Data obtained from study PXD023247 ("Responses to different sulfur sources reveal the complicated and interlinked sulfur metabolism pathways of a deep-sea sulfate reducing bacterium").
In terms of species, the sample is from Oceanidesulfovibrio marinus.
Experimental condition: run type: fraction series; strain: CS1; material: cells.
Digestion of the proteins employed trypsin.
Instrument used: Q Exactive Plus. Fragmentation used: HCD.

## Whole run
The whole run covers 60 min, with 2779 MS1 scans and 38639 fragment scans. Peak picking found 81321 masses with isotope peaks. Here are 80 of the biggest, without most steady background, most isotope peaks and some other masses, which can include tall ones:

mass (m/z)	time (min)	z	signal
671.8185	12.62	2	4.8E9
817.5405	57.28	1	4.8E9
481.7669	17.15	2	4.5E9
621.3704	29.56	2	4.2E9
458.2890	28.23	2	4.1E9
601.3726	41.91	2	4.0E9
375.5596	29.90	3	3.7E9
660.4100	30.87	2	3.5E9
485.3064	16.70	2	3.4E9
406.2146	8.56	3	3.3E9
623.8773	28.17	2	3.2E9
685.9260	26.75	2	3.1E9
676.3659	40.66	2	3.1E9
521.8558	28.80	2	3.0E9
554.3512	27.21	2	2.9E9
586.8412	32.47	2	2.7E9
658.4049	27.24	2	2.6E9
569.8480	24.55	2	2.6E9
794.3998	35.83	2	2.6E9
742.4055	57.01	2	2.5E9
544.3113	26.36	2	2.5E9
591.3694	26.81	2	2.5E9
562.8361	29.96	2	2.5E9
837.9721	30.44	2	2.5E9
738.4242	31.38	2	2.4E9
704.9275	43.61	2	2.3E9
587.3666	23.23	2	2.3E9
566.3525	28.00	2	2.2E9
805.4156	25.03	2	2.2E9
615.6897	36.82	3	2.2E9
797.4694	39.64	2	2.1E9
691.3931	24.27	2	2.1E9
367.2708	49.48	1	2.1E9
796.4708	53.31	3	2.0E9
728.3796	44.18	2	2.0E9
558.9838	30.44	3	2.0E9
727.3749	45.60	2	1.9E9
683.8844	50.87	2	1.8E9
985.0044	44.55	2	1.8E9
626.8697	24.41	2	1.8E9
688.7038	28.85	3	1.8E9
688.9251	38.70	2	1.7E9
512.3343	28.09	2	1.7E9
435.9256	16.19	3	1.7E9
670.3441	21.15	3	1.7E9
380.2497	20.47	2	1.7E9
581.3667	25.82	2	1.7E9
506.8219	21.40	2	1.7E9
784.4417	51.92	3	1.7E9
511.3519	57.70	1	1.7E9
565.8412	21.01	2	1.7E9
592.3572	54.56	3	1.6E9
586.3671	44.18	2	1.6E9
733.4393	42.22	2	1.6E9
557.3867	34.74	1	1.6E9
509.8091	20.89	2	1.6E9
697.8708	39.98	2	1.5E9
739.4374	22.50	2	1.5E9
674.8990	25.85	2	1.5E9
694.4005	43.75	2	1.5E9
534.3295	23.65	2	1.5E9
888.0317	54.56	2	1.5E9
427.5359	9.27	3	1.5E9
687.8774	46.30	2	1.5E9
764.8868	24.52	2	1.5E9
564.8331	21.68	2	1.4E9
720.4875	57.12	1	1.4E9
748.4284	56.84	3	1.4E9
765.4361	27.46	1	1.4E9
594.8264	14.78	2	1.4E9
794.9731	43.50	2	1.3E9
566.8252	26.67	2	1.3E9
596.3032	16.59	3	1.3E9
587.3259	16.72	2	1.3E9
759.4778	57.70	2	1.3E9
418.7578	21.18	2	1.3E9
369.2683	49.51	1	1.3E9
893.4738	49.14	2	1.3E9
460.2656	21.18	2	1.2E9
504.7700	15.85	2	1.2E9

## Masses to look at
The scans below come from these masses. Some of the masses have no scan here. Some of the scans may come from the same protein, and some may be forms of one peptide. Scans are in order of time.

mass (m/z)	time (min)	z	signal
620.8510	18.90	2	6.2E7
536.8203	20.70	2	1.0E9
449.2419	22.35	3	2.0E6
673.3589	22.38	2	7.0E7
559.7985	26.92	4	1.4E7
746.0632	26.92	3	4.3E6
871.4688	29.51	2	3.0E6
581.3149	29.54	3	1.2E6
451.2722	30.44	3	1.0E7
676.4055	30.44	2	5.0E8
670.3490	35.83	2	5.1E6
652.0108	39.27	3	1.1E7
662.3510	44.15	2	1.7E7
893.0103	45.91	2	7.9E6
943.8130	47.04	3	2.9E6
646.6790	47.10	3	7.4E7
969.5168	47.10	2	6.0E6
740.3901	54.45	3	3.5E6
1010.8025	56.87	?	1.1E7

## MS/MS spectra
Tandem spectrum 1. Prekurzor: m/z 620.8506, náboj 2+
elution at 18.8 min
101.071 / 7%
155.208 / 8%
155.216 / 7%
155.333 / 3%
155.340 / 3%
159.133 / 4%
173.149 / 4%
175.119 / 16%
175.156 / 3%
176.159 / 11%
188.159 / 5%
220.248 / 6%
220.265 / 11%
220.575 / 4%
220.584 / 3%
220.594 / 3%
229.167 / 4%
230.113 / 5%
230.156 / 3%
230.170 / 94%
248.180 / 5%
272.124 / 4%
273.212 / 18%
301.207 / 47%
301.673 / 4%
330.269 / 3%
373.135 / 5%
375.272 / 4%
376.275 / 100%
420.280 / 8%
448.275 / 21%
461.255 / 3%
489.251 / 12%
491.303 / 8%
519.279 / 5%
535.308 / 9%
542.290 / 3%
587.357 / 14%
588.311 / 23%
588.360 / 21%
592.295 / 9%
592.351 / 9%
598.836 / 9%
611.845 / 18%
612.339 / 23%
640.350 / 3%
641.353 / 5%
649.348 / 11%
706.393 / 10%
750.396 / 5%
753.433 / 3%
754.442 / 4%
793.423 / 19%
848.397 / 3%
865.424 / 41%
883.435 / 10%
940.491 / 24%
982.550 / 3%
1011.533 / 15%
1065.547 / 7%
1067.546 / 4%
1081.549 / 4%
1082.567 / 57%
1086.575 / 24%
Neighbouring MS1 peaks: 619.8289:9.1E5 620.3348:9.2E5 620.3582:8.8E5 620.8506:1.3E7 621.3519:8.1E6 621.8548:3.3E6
Putative peptide: [+229.1629]-AFSNTDK[+229.1629] (confidence 99%)
Marked peaks:
intact tag 230.170
a1 273.212
b1 301.207
y1 376.275
a2 420.280
b2 448.275
y2 491.303
b3 535.308
y3 592.351
precursor-H2O^2+ 611.845
precursor-NH3^2+ 612.339
b4 649.348
y4 706.393
b5 750.396
y5 793.423
b6-NH3 848.397
b6 865.424
y6 940.491

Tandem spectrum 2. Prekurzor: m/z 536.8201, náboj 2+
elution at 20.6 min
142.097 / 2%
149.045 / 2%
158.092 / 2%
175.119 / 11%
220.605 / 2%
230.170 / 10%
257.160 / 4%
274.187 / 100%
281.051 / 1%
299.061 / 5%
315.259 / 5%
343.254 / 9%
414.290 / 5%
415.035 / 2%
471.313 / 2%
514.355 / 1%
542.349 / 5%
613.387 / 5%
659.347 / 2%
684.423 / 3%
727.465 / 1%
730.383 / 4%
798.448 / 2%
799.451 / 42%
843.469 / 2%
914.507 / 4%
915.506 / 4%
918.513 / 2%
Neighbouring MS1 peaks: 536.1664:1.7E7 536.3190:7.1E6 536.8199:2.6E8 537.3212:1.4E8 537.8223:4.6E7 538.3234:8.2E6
Putative peptide: [+229.1629]-LAGAAADVR (confidence 99%)
Marked peaks:
y1-NH3 158.092
y1 175.119
intact tag 230.170
y2-NH3 257.160
y2 274.187
a1 315.259
b1 343.254
b2 414.290
b3 471.313
a4 514.355
b4 542.349
b5 613.387
y7 659.347
b6 684.423
y8 730.383
b7 799.451

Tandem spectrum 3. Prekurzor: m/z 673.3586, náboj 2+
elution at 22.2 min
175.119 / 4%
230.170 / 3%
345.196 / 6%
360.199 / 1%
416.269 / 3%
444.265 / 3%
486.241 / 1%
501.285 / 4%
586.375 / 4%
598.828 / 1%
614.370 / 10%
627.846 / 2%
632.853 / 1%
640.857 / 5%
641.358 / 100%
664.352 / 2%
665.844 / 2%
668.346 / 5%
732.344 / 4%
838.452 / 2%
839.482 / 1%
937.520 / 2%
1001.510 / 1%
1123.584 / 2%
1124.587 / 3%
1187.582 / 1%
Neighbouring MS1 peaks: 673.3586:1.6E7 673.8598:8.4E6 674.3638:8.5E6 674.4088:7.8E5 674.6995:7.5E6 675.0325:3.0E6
Putative peptide: [+229.1629]-DVGIPGAM[+15.9949]GQR (confidence 99%)
Marked peaks:
y1 175.119
intact tag 230.170
b1 345.196
y3 360.199
a2 416.269
b2 444.265
b3 501.285
a4 586.375
b4 614.370
precursor-CH4SO^2+ 641.358
precursor-H2O^2+ 664.352
y7-CH4SO 668.346
y7 732.344
y9-CH4SO 838.452
b7 839.482
y10-CH4SO 937.520
y10 1001.510

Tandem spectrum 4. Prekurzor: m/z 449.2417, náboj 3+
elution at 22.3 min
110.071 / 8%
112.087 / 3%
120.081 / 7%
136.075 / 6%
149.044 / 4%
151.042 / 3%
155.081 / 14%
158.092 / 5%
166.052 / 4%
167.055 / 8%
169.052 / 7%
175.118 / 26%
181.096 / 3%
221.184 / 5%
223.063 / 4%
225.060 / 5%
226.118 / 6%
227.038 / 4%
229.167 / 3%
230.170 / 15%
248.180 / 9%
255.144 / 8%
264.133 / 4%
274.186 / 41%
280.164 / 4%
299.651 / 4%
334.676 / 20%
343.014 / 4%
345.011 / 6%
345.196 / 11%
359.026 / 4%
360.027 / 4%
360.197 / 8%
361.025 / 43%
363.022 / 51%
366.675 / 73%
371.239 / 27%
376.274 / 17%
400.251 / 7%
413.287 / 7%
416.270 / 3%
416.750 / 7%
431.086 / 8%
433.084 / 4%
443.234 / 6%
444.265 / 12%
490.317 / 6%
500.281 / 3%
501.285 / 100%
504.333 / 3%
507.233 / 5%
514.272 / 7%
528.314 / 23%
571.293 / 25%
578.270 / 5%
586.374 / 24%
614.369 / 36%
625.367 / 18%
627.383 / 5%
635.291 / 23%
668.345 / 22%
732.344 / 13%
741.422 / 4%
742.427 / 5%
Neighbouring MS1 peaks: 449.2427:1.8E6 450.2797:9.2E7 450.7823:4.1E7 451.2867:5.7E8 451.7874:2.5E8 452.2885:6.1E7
The same neutral mass as scan 3, in a different charge state and at about the same time. Shared peaks include scan 3's b1, b2, b3, b4, y1, y3 and y7.
Putative peptide: [+229.1629]-DVGIPGAM[+15.9949]GQR (confidence 99%)
Marked peaks:
immonium R-NH3 112.087
y1-NH3 158.092
y1 175.118
internal PGA 226.118
intact tag 230.170
y7-CH4SO^2+ 334.676
b1 345.196
y3 360.197
y7^2+ 366.675
a2 416.270
precursor-H2O^3+ 443.234
b2 444.265
b3 501.285
y4 507.233
y5-CH4SO 514.272
y6-CH4SO 571.293
y5 578.270
a4 586.374
b4 614.369
y6 635.291
y7-CH4SO 668.345
y7 732.344

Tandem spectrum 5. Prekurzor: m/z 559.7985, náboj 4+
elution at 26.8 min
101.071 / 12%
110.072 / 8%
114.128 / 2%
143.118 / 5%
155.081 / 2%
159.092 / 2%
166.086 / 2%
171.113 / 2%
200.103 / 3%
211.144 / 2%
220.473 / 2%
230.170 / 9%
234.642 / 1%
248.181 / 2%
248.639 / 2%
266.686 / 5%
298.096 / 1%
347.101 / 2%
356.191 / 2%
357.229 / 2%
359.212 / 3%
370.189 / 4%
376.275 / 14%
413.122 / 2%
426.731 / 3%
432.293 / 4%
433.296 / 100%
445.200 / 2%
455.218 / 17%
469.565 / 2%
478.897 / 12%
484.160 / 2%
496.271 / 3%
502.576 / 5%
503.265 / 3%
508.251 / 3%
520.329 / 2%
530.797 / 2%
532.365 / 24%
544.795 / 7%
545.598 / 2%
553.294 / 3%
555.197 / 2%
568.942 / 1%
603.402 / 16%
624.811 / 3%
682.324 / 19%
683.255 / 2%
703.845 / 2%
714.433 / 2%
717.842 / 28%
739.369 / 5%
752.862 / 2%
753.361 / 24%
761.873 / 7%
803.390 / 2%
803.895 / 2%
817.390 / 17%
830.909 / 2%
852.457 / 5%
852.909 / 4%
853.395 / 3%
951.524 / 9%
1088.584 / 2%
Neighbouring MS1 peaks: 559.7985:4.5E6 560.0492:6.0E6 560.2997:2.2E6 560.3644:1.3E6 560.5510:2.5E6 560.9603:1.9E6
Putative peptide: [+229.1629]-EHGWLVHC[+57.0215]DAAQAVGK[+229.1629] (confidence 99%)
Marked peaks:
immonium Q 101.071
immonium H 110.072
internal AV-CO 143.118
immonium W 159.092
internal AV 171.113
internal AQ 200.103
intact tag 230.170
b2^2+ 248.639
y3^2+ 266.686
internal HC[+57.0215] 298.096
internal C[+57.0215]DA 347.101
internal QAVG 356.191
b1 359.212
b4^2+ 370.189
y1 376.275
internal HC[+57.0215]D 413.122
b5^2+ 426.731
y2 433.296
b9^3+ 455.218
b10^3+ 478.897
internal HC[+57.0215]DA 484.160
b2 496.271
b11^3+ 502.576
y3 532.365
b7^2+ 544.795
b3 553.294
b13^3+ 568.942
y4 603.402
b8^2+ 624.811
b9^2+ 682.324
y5-NH3 714.433
b10^2+ 717.842
b4 739.369
b11^2+ 753.361
b12^2+ 817.390
b5 852.457
b13^2+ 852.909
b6 951.524
b7 1088.584

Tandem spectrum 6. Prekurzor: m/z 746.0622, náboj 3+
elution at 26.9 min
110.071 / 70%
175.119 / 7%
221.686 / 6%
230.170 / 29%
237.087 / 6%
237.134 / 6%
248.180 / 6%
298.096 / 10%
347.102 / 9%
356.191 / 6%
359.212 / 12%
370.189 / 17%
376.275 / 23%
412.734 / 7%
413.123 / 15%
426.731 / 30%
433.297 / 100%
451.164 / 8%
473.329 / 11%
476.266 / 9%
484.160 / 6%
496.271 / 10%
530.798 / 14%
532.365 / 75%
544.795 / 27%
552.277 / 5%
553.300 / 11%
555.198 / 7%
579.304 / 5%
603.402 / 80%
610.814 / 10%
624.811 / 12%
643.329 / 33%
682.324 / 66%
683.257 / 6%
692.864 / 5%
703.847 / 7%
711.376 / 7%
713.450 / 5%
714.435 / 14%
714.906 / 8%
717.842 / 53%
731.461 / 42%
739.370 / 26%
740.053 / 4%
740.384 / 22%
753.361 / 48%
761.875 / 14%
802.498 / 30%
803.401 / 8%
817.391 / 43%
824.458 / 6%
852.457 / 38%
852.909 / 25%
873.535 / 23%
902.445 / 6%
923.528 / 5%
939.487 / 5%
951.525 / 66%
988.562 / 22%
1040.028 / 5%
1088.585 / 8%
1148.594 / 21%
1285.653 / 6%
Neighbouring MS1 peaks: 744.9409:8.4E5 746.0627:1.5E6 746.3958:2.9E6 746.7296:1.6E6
Same neutral mass as scan 5, at another charge and at about the same time. Recurring here: scan 5's b10^2+, b11^2+, b12^2+, b13^2+, y1, y2, y3 and y4.
Putative peptide: [+229.1629]-EHGWLVHC[+57.0215]DAAQAVGK[+229.1629] (confidence 99%)
Marked peaks:
immonium H 110.071
intact tag 230.170
internal VH 237.134
internal HC[+57.0215] 298.096
internal C[+57.0215]DA 347.102
internal QAVG 356.191
b1 359.212
b4^2+ 370.189
y1 376.275
internal HC[+57.0215]D 413.123
b5^2+ 426.731
y2 433.297
b6^2+ 476.266
internal HC[+57.0215]DA 484.160
b2 496.271
y3 532.365
b7^2+ 544.795
y4 603.402
b8^2+ 624.811
y10^2+ 643.329
b9^2+ 682.324
y11^2+ 692.864
a4 711.376
y5-NH3 714.435
b10^2+ 717.842
y5 731.461
b4 739.370
precursor-H2O^3+ 740.053
precursor-NH3^3+ 740.384
b11^2+ 753.361
y6 802.498
b12^2+ 817.391
a5 824.458
b5 852.457
b13^2+ 852.909
y7 873.535
b14^2+ 902.445
a6 923.528
y15^2+ 939.487
b6 951.525
y8 988.562
b7 1088.585
y9 1148.594
y10 1285.653

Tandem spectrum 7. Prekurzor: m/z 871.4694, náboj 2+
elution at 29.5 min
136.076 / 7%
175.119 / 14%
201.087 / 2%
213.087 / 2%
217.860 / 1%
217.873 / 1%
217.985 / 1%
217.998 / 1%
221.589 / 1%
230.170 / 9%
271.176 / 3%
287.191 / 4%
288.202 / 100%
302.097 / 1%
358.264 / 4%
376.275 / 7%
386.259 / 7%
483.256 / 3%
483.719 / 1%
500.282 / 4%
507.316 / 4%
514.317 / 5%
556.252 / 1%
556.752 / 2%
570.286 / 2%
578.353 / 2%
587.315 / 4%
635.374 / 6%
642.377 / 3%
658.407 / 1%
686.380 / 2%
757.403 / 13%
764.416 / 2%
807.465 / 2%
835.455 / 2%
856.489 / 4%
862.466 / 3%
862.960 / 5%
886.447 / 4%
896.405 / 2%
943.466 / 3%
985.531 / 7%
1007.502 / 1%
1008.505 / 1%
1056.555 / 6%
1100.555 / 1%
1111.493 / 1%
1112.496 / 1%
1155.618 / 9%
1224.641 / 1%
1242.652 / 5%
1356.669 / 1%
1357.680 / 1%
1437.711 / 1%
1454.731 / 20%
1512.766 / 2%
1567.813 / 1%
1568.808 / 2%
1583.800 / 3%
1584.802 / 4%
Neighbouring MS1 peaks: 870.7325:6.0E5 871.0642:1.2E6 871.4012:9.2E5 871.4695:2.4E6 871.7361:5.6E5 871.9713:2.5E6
Putative peptide: [+229.1629]-GVQQDEGLVSPDIR (confidence 99%)
Marked peaks:
y1 175.119
internal PD 213.087
intact tag 230.170
y2-NH3 271.176
b1 287.191
y2 288.202
internal DEG 302.097
a2 358.264
b2 386.259
y4-NH3 483.256
y4 500.282
b3 514.317
y5-NH3 570.286
y5 587.315
b4 642.377
y6 686.380
b5 757.403
y8 856.489
precursor-H2O^2+ 862.466
precursor-NH3^2+ 862.960
b6 886.447
b7 943.466
y9 985.531
b8 1056.555
y10 1100.555
b9 1155.618
b10-H2O 1224.641
b10 1242.652
y12 1356.669
y12 13C 1357.680
b12-NH3 1437.711
b12 1454.731
b13 1567.813
b13 13C 1568.808

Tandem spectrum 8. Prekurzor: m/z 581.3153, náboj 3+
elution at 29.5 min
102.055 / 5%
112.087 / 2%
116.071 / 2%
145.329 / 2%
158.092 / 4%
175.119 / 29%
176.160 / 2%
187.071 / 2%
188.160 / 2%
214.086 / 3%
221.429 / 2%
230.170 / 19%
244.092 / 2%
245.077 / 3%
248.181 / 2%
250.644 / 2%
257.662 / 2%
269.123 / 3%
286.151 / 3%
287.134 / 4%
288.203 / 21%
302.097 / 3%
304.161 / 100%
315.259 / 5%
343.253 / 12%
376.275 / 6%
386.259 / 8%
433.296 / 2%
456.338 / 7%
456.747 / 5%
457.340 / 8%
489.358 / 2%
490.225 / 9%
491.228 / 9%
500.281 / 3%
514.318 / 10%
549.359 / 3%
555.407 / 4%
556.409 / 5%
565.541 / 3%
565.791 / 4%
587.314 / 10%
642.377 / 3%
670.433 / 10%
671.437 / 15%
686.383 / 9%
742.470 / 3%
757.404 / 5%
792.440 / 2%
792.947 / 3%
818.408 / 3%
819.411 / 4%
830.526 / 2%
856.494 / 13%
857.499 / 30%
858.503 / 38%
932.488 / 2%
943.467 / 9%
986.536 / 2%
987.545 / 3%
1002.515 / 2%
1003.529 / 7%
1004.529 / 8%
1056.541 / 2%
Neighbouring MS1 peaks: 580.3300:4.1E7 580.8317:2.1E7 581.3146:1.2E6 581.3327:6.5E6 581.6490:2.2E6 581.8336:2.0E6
The same neutral mass as scan 7, at another charge and at about the same time. Recurring here: scan 7's b7, b8, y1, y2, y4, y5, y6 and y8.
Putative peptide: [+229.1629]-GVQQDEGLVSPDIR (confidence 99%)
Marked peaks:
immonium E 102.055
immonium R-NH3 112.087
y1-NH3 158.092
y1 175.119
intact tag 230.170
y4^2+ 250.644
y2 288.203
internal DEG 302.097
b2 386.259
y4 500.281
b3 514.318
y5 587.314
b4 642.377
y6 686.383
b5 757.404
y8 856.494
b7 943.467
b8 1056.541

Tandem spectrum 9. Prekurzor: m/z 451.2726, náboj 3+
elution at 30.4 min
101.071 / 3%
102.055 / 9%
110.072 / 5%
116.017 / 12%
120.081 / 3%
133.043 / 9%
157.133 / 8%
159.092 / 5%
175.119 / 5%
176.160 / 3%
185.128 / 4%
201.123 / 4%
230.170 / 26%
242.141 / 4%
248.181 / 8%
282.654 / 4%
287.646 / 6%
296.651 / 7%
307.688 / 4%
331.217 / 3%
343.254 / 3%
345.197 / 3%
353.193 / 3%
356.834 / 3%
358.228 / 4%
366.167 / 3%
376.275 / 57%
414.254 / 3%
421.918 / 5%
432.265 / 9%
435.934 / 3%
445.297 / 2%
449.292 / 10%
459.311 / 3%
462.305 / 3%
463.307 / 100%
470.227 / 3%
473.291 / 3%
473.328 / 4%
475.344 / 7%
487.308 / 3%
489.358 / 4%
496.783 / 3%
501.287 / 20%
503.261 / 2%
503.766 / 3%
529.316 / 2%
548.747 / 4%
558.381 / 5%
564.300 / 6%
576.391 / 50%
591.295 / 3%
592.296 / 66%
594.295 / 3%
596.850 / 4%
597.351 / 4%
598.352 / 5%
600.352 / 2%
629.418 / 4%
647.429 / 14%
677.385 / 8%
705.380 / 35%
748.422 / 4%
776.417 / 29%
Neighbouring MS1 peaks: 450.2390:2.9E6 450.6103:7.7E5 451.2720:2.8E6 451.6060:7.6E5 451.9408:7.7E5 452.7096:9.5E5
Putative peptide: [+229.1629]-TTC[+57.0215]LALSK[+229.1629] (confidence 99%)
Marked peaks:
immonium C(cam) 133.043
internal LA-CO 157.133
internal LA 185.128
internal LS 201.123
intact tag 230.170
b1 331.217
y1 376.275
b2-H2O 414.254
b2 432.265
y2-H2O 445.297
y2 463.307
y3-H2O 558.381
a3 564.300
y3 576.391
b3 592.296
y4-H2O 629.418
y4 647.429
a4 677.385
b4 705.380
a5 748.422
b5 776.417

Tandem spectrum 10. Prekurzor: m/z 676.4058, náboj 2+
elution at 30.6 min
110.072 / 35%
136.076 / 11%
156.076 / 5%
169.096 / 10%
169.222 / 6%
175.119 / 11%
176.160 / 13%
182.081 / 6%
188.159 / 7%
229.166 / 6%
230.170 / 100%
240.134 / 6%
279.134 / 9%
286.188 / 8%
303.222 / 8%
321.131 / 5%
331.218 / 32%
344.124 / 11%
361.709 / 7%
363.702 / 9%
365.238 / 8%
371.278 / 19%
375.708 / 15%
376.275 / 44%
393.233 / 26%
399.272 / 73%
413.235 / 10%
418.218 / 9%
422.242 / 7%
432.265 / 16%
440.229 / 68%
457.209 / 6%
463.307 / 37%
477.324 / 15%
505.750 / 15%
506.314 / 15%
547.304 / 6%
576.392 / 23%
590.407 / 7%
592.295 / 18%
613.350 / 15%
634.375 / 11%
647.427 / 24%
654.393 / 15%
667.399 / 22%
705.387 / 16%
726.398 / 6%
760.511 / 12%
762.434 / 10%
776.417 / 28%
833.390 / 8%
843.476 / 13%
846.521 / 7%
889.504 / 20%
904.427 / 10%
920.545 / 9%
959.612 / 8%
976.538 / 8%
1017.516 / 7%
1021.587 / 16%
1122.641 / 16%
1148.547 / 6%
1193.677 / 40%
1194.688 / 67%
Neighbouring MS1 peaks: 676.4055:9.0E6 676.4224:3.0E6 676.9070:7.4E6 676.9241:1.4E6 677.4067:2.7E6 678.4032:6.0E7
The same neutral mass as scan 9, at another charge and at about the same time. Shared peaks include that scan's b2, b3, b4, b5, y1, y2, y3 and y4.
Putative peptide: [+229.1629]-TTC[+57.0215]LALSK[+229.1629] (confidence 99%)
Marked peaks:
intact tag 230.170
a1 303.222
b1 331.218
y1 376.275
b2 432.265
y2 463.307
y3 576.392
b3 592.295
y4 647.427
precursor-H2O^2+ 667.399
b4 705.387
y5 760.511
b5 776.417
b6 889.504
y6 920.545
b7 976.538
y7 1021.587

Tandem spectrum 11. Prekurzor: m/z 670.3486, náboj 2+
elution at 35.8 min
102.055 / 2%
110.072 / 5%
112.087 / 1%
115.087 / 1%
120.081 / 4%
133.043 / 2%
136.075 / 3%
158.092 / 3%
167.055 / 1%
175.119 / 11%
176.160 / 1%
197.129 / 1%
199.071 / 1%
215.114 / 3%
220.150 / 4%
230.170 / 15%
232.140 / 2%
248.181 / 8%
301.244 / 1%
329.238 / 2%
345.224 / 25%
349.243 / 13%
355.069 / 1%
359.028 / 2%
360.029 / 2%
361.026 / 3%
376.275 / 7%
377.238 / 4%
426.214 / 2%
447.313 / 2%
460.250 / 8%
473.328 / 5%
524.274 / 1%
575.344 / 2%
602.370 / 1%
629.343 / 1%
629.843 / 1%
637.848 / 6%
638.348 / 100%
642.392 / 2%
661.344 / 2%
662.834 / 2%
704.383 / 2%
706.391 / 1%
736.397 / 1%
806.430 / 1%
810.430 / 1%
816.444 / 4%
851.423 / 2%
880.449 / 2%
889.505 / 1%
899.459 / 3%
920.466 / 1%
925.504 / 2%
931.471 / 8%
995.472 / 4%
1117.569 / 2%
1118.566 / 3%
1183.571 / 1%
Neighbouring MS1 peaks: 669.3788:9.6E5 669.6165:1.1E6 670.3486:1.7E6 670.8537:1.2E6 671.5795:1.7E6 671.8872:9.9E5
Putative peptide: [+229.1629]-FM[+15.9949]AGLDDLGR (confidence 99%)
Marked peaks:
immonium R-NH3 112.087
immonium F 120.081
y1-NH3 158.092
y1 175.119
y2-NH3 215.114
intact tag 230.170
y2 232.140
y3 345.224
a1 349.243
b1 377.238
y4 460.250
b2 524.274
precursor-CH4SO^2+ 638.348
precursor-H2O^2+ 661.344
b6-CH4SO 816.444
b6 880.449
y9-CH4SO 899.459
b7-CH4SO 931.471
b7 995.472

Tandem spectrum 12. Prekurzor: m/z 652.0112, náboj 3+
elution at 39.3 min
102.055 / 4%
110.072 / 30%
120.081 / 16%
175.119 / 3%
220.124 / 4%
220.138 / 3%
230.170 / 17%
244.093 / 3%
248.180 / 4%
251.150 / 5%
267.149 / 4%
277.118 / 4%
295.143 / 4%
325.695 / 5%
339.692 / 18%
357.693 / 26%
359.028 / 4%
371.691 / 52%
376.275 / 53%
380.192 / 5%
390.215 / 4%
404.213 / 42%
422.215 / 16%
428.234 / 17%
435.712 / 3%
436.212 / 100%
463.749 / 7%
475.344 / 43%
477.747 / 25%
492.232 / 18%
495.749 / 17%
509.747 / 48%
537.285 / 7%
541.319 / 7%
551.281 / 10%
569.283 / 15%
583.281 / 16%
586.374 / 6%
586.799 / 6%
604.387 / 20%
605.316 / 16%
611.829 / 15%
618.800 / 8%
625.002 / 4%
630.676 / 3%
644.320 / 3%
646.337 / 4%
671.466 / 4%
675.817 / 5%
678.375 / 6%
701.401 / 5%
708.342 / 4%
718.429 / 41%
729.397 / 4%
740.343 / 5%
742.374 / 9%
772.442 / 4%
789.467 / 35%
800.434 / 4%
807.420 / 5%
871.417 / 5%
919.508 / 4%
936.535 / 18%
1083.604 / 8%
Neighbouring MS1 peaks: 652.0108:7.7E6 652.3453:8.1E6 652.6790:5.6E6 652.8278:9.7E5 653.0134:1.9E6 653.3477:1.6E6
Putative peptide: [+229.1629]-M[+15.9949]DLHEFFANEVK[+229.1629] (confidence 99%)
Marked peaks:
immonium E 102.055
immonium H 110.072
immonium F 120.081
intact tag 230.170
internal NE 244.093
internal LH 251.150
internal FF-CO 267.149
internal EF 277.118
internal FF 295.143
b4^2+ 371.691
y1 376.275
internal LHE 380.192
b2-CH4SO 428.234
b5^2+ 436.212
y2 475.344
b2 492.232
b6^2+ 509.747
b3-CH4SO 541.319
b7^2+ 583.281
y3-H2O 586.374
y3 604.387
b3 605.316
b8^2+ 618.800
precursor-CH4SO^3+ 630.676
precursor-NH3^3+ 646.337
b9^2+ 675.817
b4-CH4SO 678.375
y4-NH3 701.401
y4 718.429
b10^2+ 740.343
b4 742.374
y5-NH3 772.442
y5 789.467
b5-CH4SO 807.420
b5 871.417
y6-NH3 919.508
y6 936.535
y7 1083.604

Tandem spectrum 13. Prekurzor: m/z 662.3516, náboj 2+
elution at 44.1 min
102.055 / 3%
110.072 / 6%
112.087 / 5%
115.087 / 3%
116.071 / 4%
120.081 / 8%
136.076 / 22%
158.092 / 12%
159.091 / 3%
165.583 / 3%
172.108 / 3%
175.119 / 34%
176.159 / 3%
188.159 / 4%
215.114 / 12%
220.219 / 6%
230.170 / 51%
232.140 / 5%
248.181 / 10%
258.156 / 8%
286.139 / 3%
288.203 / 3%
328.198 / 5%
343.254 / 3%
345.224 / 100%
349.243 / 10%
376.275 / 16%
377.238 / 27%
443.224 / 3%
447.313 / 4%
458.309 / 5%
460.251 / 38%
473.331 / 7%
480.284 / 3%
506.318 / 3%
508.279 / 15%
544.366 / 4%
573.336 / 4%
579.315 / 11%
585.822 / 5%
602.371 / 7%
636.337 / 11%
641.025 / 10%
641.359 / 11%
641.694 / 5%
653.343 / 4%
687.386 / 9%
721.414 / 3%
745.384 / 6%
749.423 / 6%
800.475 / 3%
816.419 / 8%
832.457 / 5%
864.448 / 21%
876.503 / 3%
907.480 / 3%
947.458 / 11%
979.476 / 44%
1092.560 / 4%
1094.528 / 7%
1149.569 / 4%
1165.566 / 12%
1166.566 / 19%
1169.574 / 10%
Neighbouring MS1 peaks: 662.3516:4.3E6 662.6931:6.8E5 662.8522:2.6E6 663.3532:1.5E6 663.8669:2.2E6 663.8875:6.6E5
Against scan 11, the neutral mass is about 15.99 Da lighter. Shared peaks include that scan's b1, y1, y2, y3 and y4. Moved by the same mass: scan 11's b2 to 508.279, b6 to 864.448, b7 to 979.476.
Putative peptide: [+229.1629]-FMAGLDDLGR (confidence 99%)
Marked peaks:
immonium R-NH3 112.087
immonium F 120.081
y1-NH3 158.092
y1 175.119
y2-NH3 215.114
intact tag 230.170
y2 232.140
internal GLD 286.139
y3-NH3 328.198
y3 345.224
a1 349.243
b1 377.238
y4-NH3 443.224
y4 460.251
a2 480.284
b2 508.279
b3 579.315
b4 636.337
precursor-H2O^2+ 653.343
y7 745.384
b5 749.423
y8 816.419
b6 864.448
y9 947.458
b7 979.476
b8 1092.560

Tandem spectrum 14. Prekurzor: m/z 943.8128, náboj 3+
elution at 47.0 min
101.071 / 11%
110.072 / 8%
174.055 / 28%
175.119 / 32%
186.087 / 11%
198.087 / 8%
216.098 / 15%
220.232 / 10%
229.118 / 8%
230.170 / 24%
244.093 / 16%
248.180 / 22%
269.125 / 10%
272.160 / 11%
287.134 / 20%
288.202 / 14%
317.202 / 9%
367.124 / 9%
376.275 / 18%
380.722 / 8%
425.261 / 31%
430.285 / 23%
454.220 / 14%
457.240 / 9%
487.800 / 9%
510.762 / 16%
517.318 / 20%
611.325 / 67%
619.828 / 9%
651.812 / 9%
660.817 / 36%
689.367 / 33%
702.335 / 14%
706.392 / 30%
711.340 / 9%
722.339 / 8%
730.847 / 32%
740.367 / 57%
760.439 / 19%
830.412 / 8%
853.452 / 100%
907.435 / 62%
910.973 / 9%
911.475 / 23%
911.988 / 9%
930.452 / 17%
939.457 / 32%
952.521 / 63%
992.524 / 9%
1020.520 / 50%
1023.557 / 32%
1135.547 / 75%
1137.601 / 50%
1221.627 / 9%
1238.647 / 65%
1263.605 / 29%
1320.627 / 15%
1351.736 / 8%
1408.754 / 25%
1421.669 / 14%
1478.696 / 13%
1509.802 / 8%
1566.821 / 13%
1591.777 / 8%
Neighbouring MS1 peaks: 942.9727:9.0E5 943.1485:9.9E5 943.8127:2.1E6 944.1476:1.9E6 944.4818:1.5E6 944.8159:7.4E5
Putative peptide: no confident match

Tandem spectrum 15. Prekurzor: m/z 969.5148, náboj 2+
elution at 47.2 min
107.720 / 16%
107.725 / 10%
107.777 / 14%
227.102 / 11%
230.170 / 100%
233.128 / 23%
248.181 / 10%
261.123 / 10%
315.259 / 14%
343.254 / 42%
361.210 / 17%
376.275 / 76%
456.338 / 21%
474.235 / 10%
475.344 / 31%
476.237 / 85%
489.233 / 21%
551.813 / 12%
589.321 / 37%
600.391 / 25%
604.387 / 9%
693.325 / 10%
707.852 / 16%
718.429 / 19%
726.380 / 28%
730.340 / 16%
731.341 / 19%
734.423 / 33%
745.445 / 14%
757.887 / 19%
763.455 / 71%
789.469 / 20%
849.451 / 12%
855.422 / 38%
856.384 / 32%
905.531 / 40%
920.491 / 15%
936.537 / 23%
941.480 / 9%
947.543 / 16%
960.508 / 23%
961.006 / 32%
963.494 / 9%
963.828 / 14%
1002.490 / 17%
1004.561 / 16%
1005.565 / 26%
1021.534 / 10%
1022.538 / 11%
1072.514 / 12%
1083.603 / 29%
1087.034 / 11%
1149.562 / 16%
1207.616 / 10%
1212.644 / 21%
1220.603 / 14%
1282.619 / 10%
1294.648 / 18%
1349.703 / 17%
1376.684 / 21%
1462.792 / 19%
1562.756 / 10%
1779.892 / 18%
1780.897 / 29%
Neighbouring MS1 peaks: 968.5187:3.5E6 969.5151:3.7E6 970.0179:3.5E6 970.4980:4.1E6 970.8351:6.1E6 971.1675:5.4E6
Compared with scan 12, this peptide measures about 16.00 Da lighter. The peaks in common include that scan's y1, y2, y3, y4, y5, y6 and y7. Moved by the same mass: that scan's b2 to 476.237, b3 to 589.321, b4 to 726.380, b5 to 855.422.
Putative peptide: [+229.1629]-MDLHEFFANEVK[+229.1629] (confidence 99%)
Marked peaks:
intact tag 230.170
b1 361.210
y1 376.275
y2 475.344
b2 476.237
b3 589.321
y3 604.387
y4 718.429
b4 726.380
y5 789.469
b5 855.422
y6 936.537
precursor-H2O^2+ 960.508
precursor-NH3^2+ 961.006
b6 1002.490
y7 1083.603
b7 1149.562
y8 1212.644
b8 1220.603
y9 1349.703
y10 1462.792
b11 1562.756

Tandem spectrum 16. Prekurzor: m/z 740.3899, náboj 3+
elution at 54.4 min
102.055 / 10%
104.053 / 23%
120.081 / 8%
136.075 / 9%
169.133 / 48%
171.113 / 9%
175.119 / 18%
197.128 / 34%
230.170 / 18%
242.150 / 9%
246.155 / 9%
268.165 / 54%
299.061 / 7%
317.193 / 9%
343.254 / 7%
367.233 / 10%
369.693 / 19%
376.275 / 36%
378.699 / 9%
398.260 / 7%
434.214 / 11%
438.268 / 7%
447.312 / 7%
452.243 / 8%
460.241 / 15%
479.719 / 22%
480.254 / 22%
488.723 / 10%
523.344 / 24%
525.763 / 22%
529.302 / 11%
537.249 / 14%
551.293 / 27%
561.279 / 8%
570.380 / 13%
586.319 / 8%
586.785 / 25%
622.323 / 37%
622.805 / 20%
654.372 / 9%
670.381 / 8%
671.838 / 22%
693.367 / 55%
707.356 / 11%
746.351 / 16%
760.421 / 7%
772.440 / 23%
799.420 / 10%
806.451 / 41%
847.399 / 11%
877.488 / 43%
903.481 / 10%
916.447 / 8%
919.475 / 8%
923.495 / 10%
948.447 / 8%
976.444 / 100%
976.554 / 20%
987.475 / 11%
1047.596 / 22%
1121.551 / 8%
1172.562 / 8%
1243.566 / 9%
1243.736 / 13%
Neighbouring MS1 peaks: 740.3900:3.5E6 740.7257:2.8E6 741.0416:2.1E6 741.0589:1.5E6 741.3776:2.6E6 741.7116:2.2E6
Putative peptide: [+229.1629]-PAMGC[+57.0215]TEPVAVALAAAYAAR (confidence 99%)
Marked peaks:
immonium E 102.055
immonium M 104.053
immonium Y 136.075
internal PV-CO 169.133
internal VA 171.113
y1 175.119
internal PV 197.128
intact tag 230.170
internal AVA 242.150
y2 246.155
internal PVA 268.165
y3 317.193
internal PVAV 367.233
b2 398.260
internal PVAVA 438.268
y4 480.254
b3 529.302
y5 551.293
b4 586.319
y6 622.323
y7 693.367
b5 746.351
y8 806.451
b6 847.399
y9 877.488
a7 948.447
b7 976.444
y10 976.554
y11 1047.596
b9 1172.562

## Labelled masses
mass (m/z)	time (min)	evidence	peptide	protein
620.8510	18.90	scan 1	[+229.1629]-AFSNTDK[+229.1629]	UPF0597 protein DQK91_02560 (A0A6P1ZM22)
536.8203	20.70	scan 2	[+229.1629]-LAGAAADVR	UPF0597 protein DQK91_02560 (A0A6P1ZM22)
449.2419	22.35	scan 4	[+229.1629]-DVGIPGAM[+15.9949]GQR	UPF0597 protein DQK91_02560 (A0A6P1ZM22)
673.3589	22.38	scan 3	[+229.1629]-DVGIPGAM[+15.9949]GQR	UPF0597 protein DQK91_02560 (A0A6P1ZM22)
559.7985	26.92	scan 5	[+229.1629]-EHGWLVHC[+57.0215]DAAQAVGK[+229.1629]	cysteine desulfurase (A0A6P1ZGE8)
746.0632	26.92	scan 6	[+229.1629]-EHGWLVHC[+57.0215]DAAQAVGK[+229.1629]	cysteine desulfurase (A0A6P1ZGE8)
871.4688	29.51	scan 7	[+229.1629]-GVQQDEGLVSPDIR	UPF0597 protein DQK91_02560 (A0A6P1ZM22)
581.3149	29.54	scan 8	[+229.1629]-GVQQDEGLVSPDIR	UPF0597 protein DQK91_02560 (A0A6P1ZM22)
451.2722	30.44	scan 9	[+229.1629]-TTC[+57.0215]LALSK[+229.1629]	UPF0597 protein DQK91_02560 (A0A6P1ZM22)
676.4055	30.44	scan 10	[+229.1629]-TTC[+57.0215]LALSK[+229.1629]	UPF0597 protein DQK91_02560 (A0A6P1ZM22)
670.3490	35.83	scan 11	[+229.1629]-FM[+15.9949]AGLDDLGR	cysteine desulfurase (A0A6P1ZGE8)
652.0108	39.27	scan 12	[+229.1629]-M[+15.9949]DLHEFFANEVK[+229.1629]	UPF0597 protein DQK91_02560 (A0A6P1ZM22)
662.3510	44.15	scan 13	[+229.1629]-FMAGLDDLGR	cysteine desulfurase (A0A6P1ZGE8)
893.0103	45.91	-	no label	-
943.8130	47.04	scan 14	no label	-
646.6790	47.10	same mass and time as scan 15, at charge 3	[+229.1629]-MDLHEFFANEVK[+229.1629]	UPF0597 protein DQK91_02560 (A0A6P1ZM22)
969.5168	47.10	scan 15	[+229.1629]-MDLHEFFANEVK[+229.1629]	UPF0597 protein DQK91_02560 (A0A6P1ZM22)
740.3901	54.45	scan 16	[+229.1629]-PAMGC[+57.0215]TEPVAVALAAAYAAR	UPF0597 protein DQK91_02560 (A0A6P1ZM22)
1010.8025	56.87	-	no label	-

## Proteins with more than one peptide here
- Scans 1, 2, 3, 4, 7, 8, 9, 10, 12, 15 and 16: 7 peptides of UPF0597 protein DQK91_02560 (DQK91_02560, A0A6P1ZM22). These scans cover residues 1-32, 55-65, 239-247, 382-403 and 408-414 of its 426 residues.
- Scans 5, 6, 11 and 13: 2 peptides of cysteine desulfurase (DQK91_13070, A0A6P1ZGE8). These scans cover residues 171-186 and 277-286 of its 387 residues.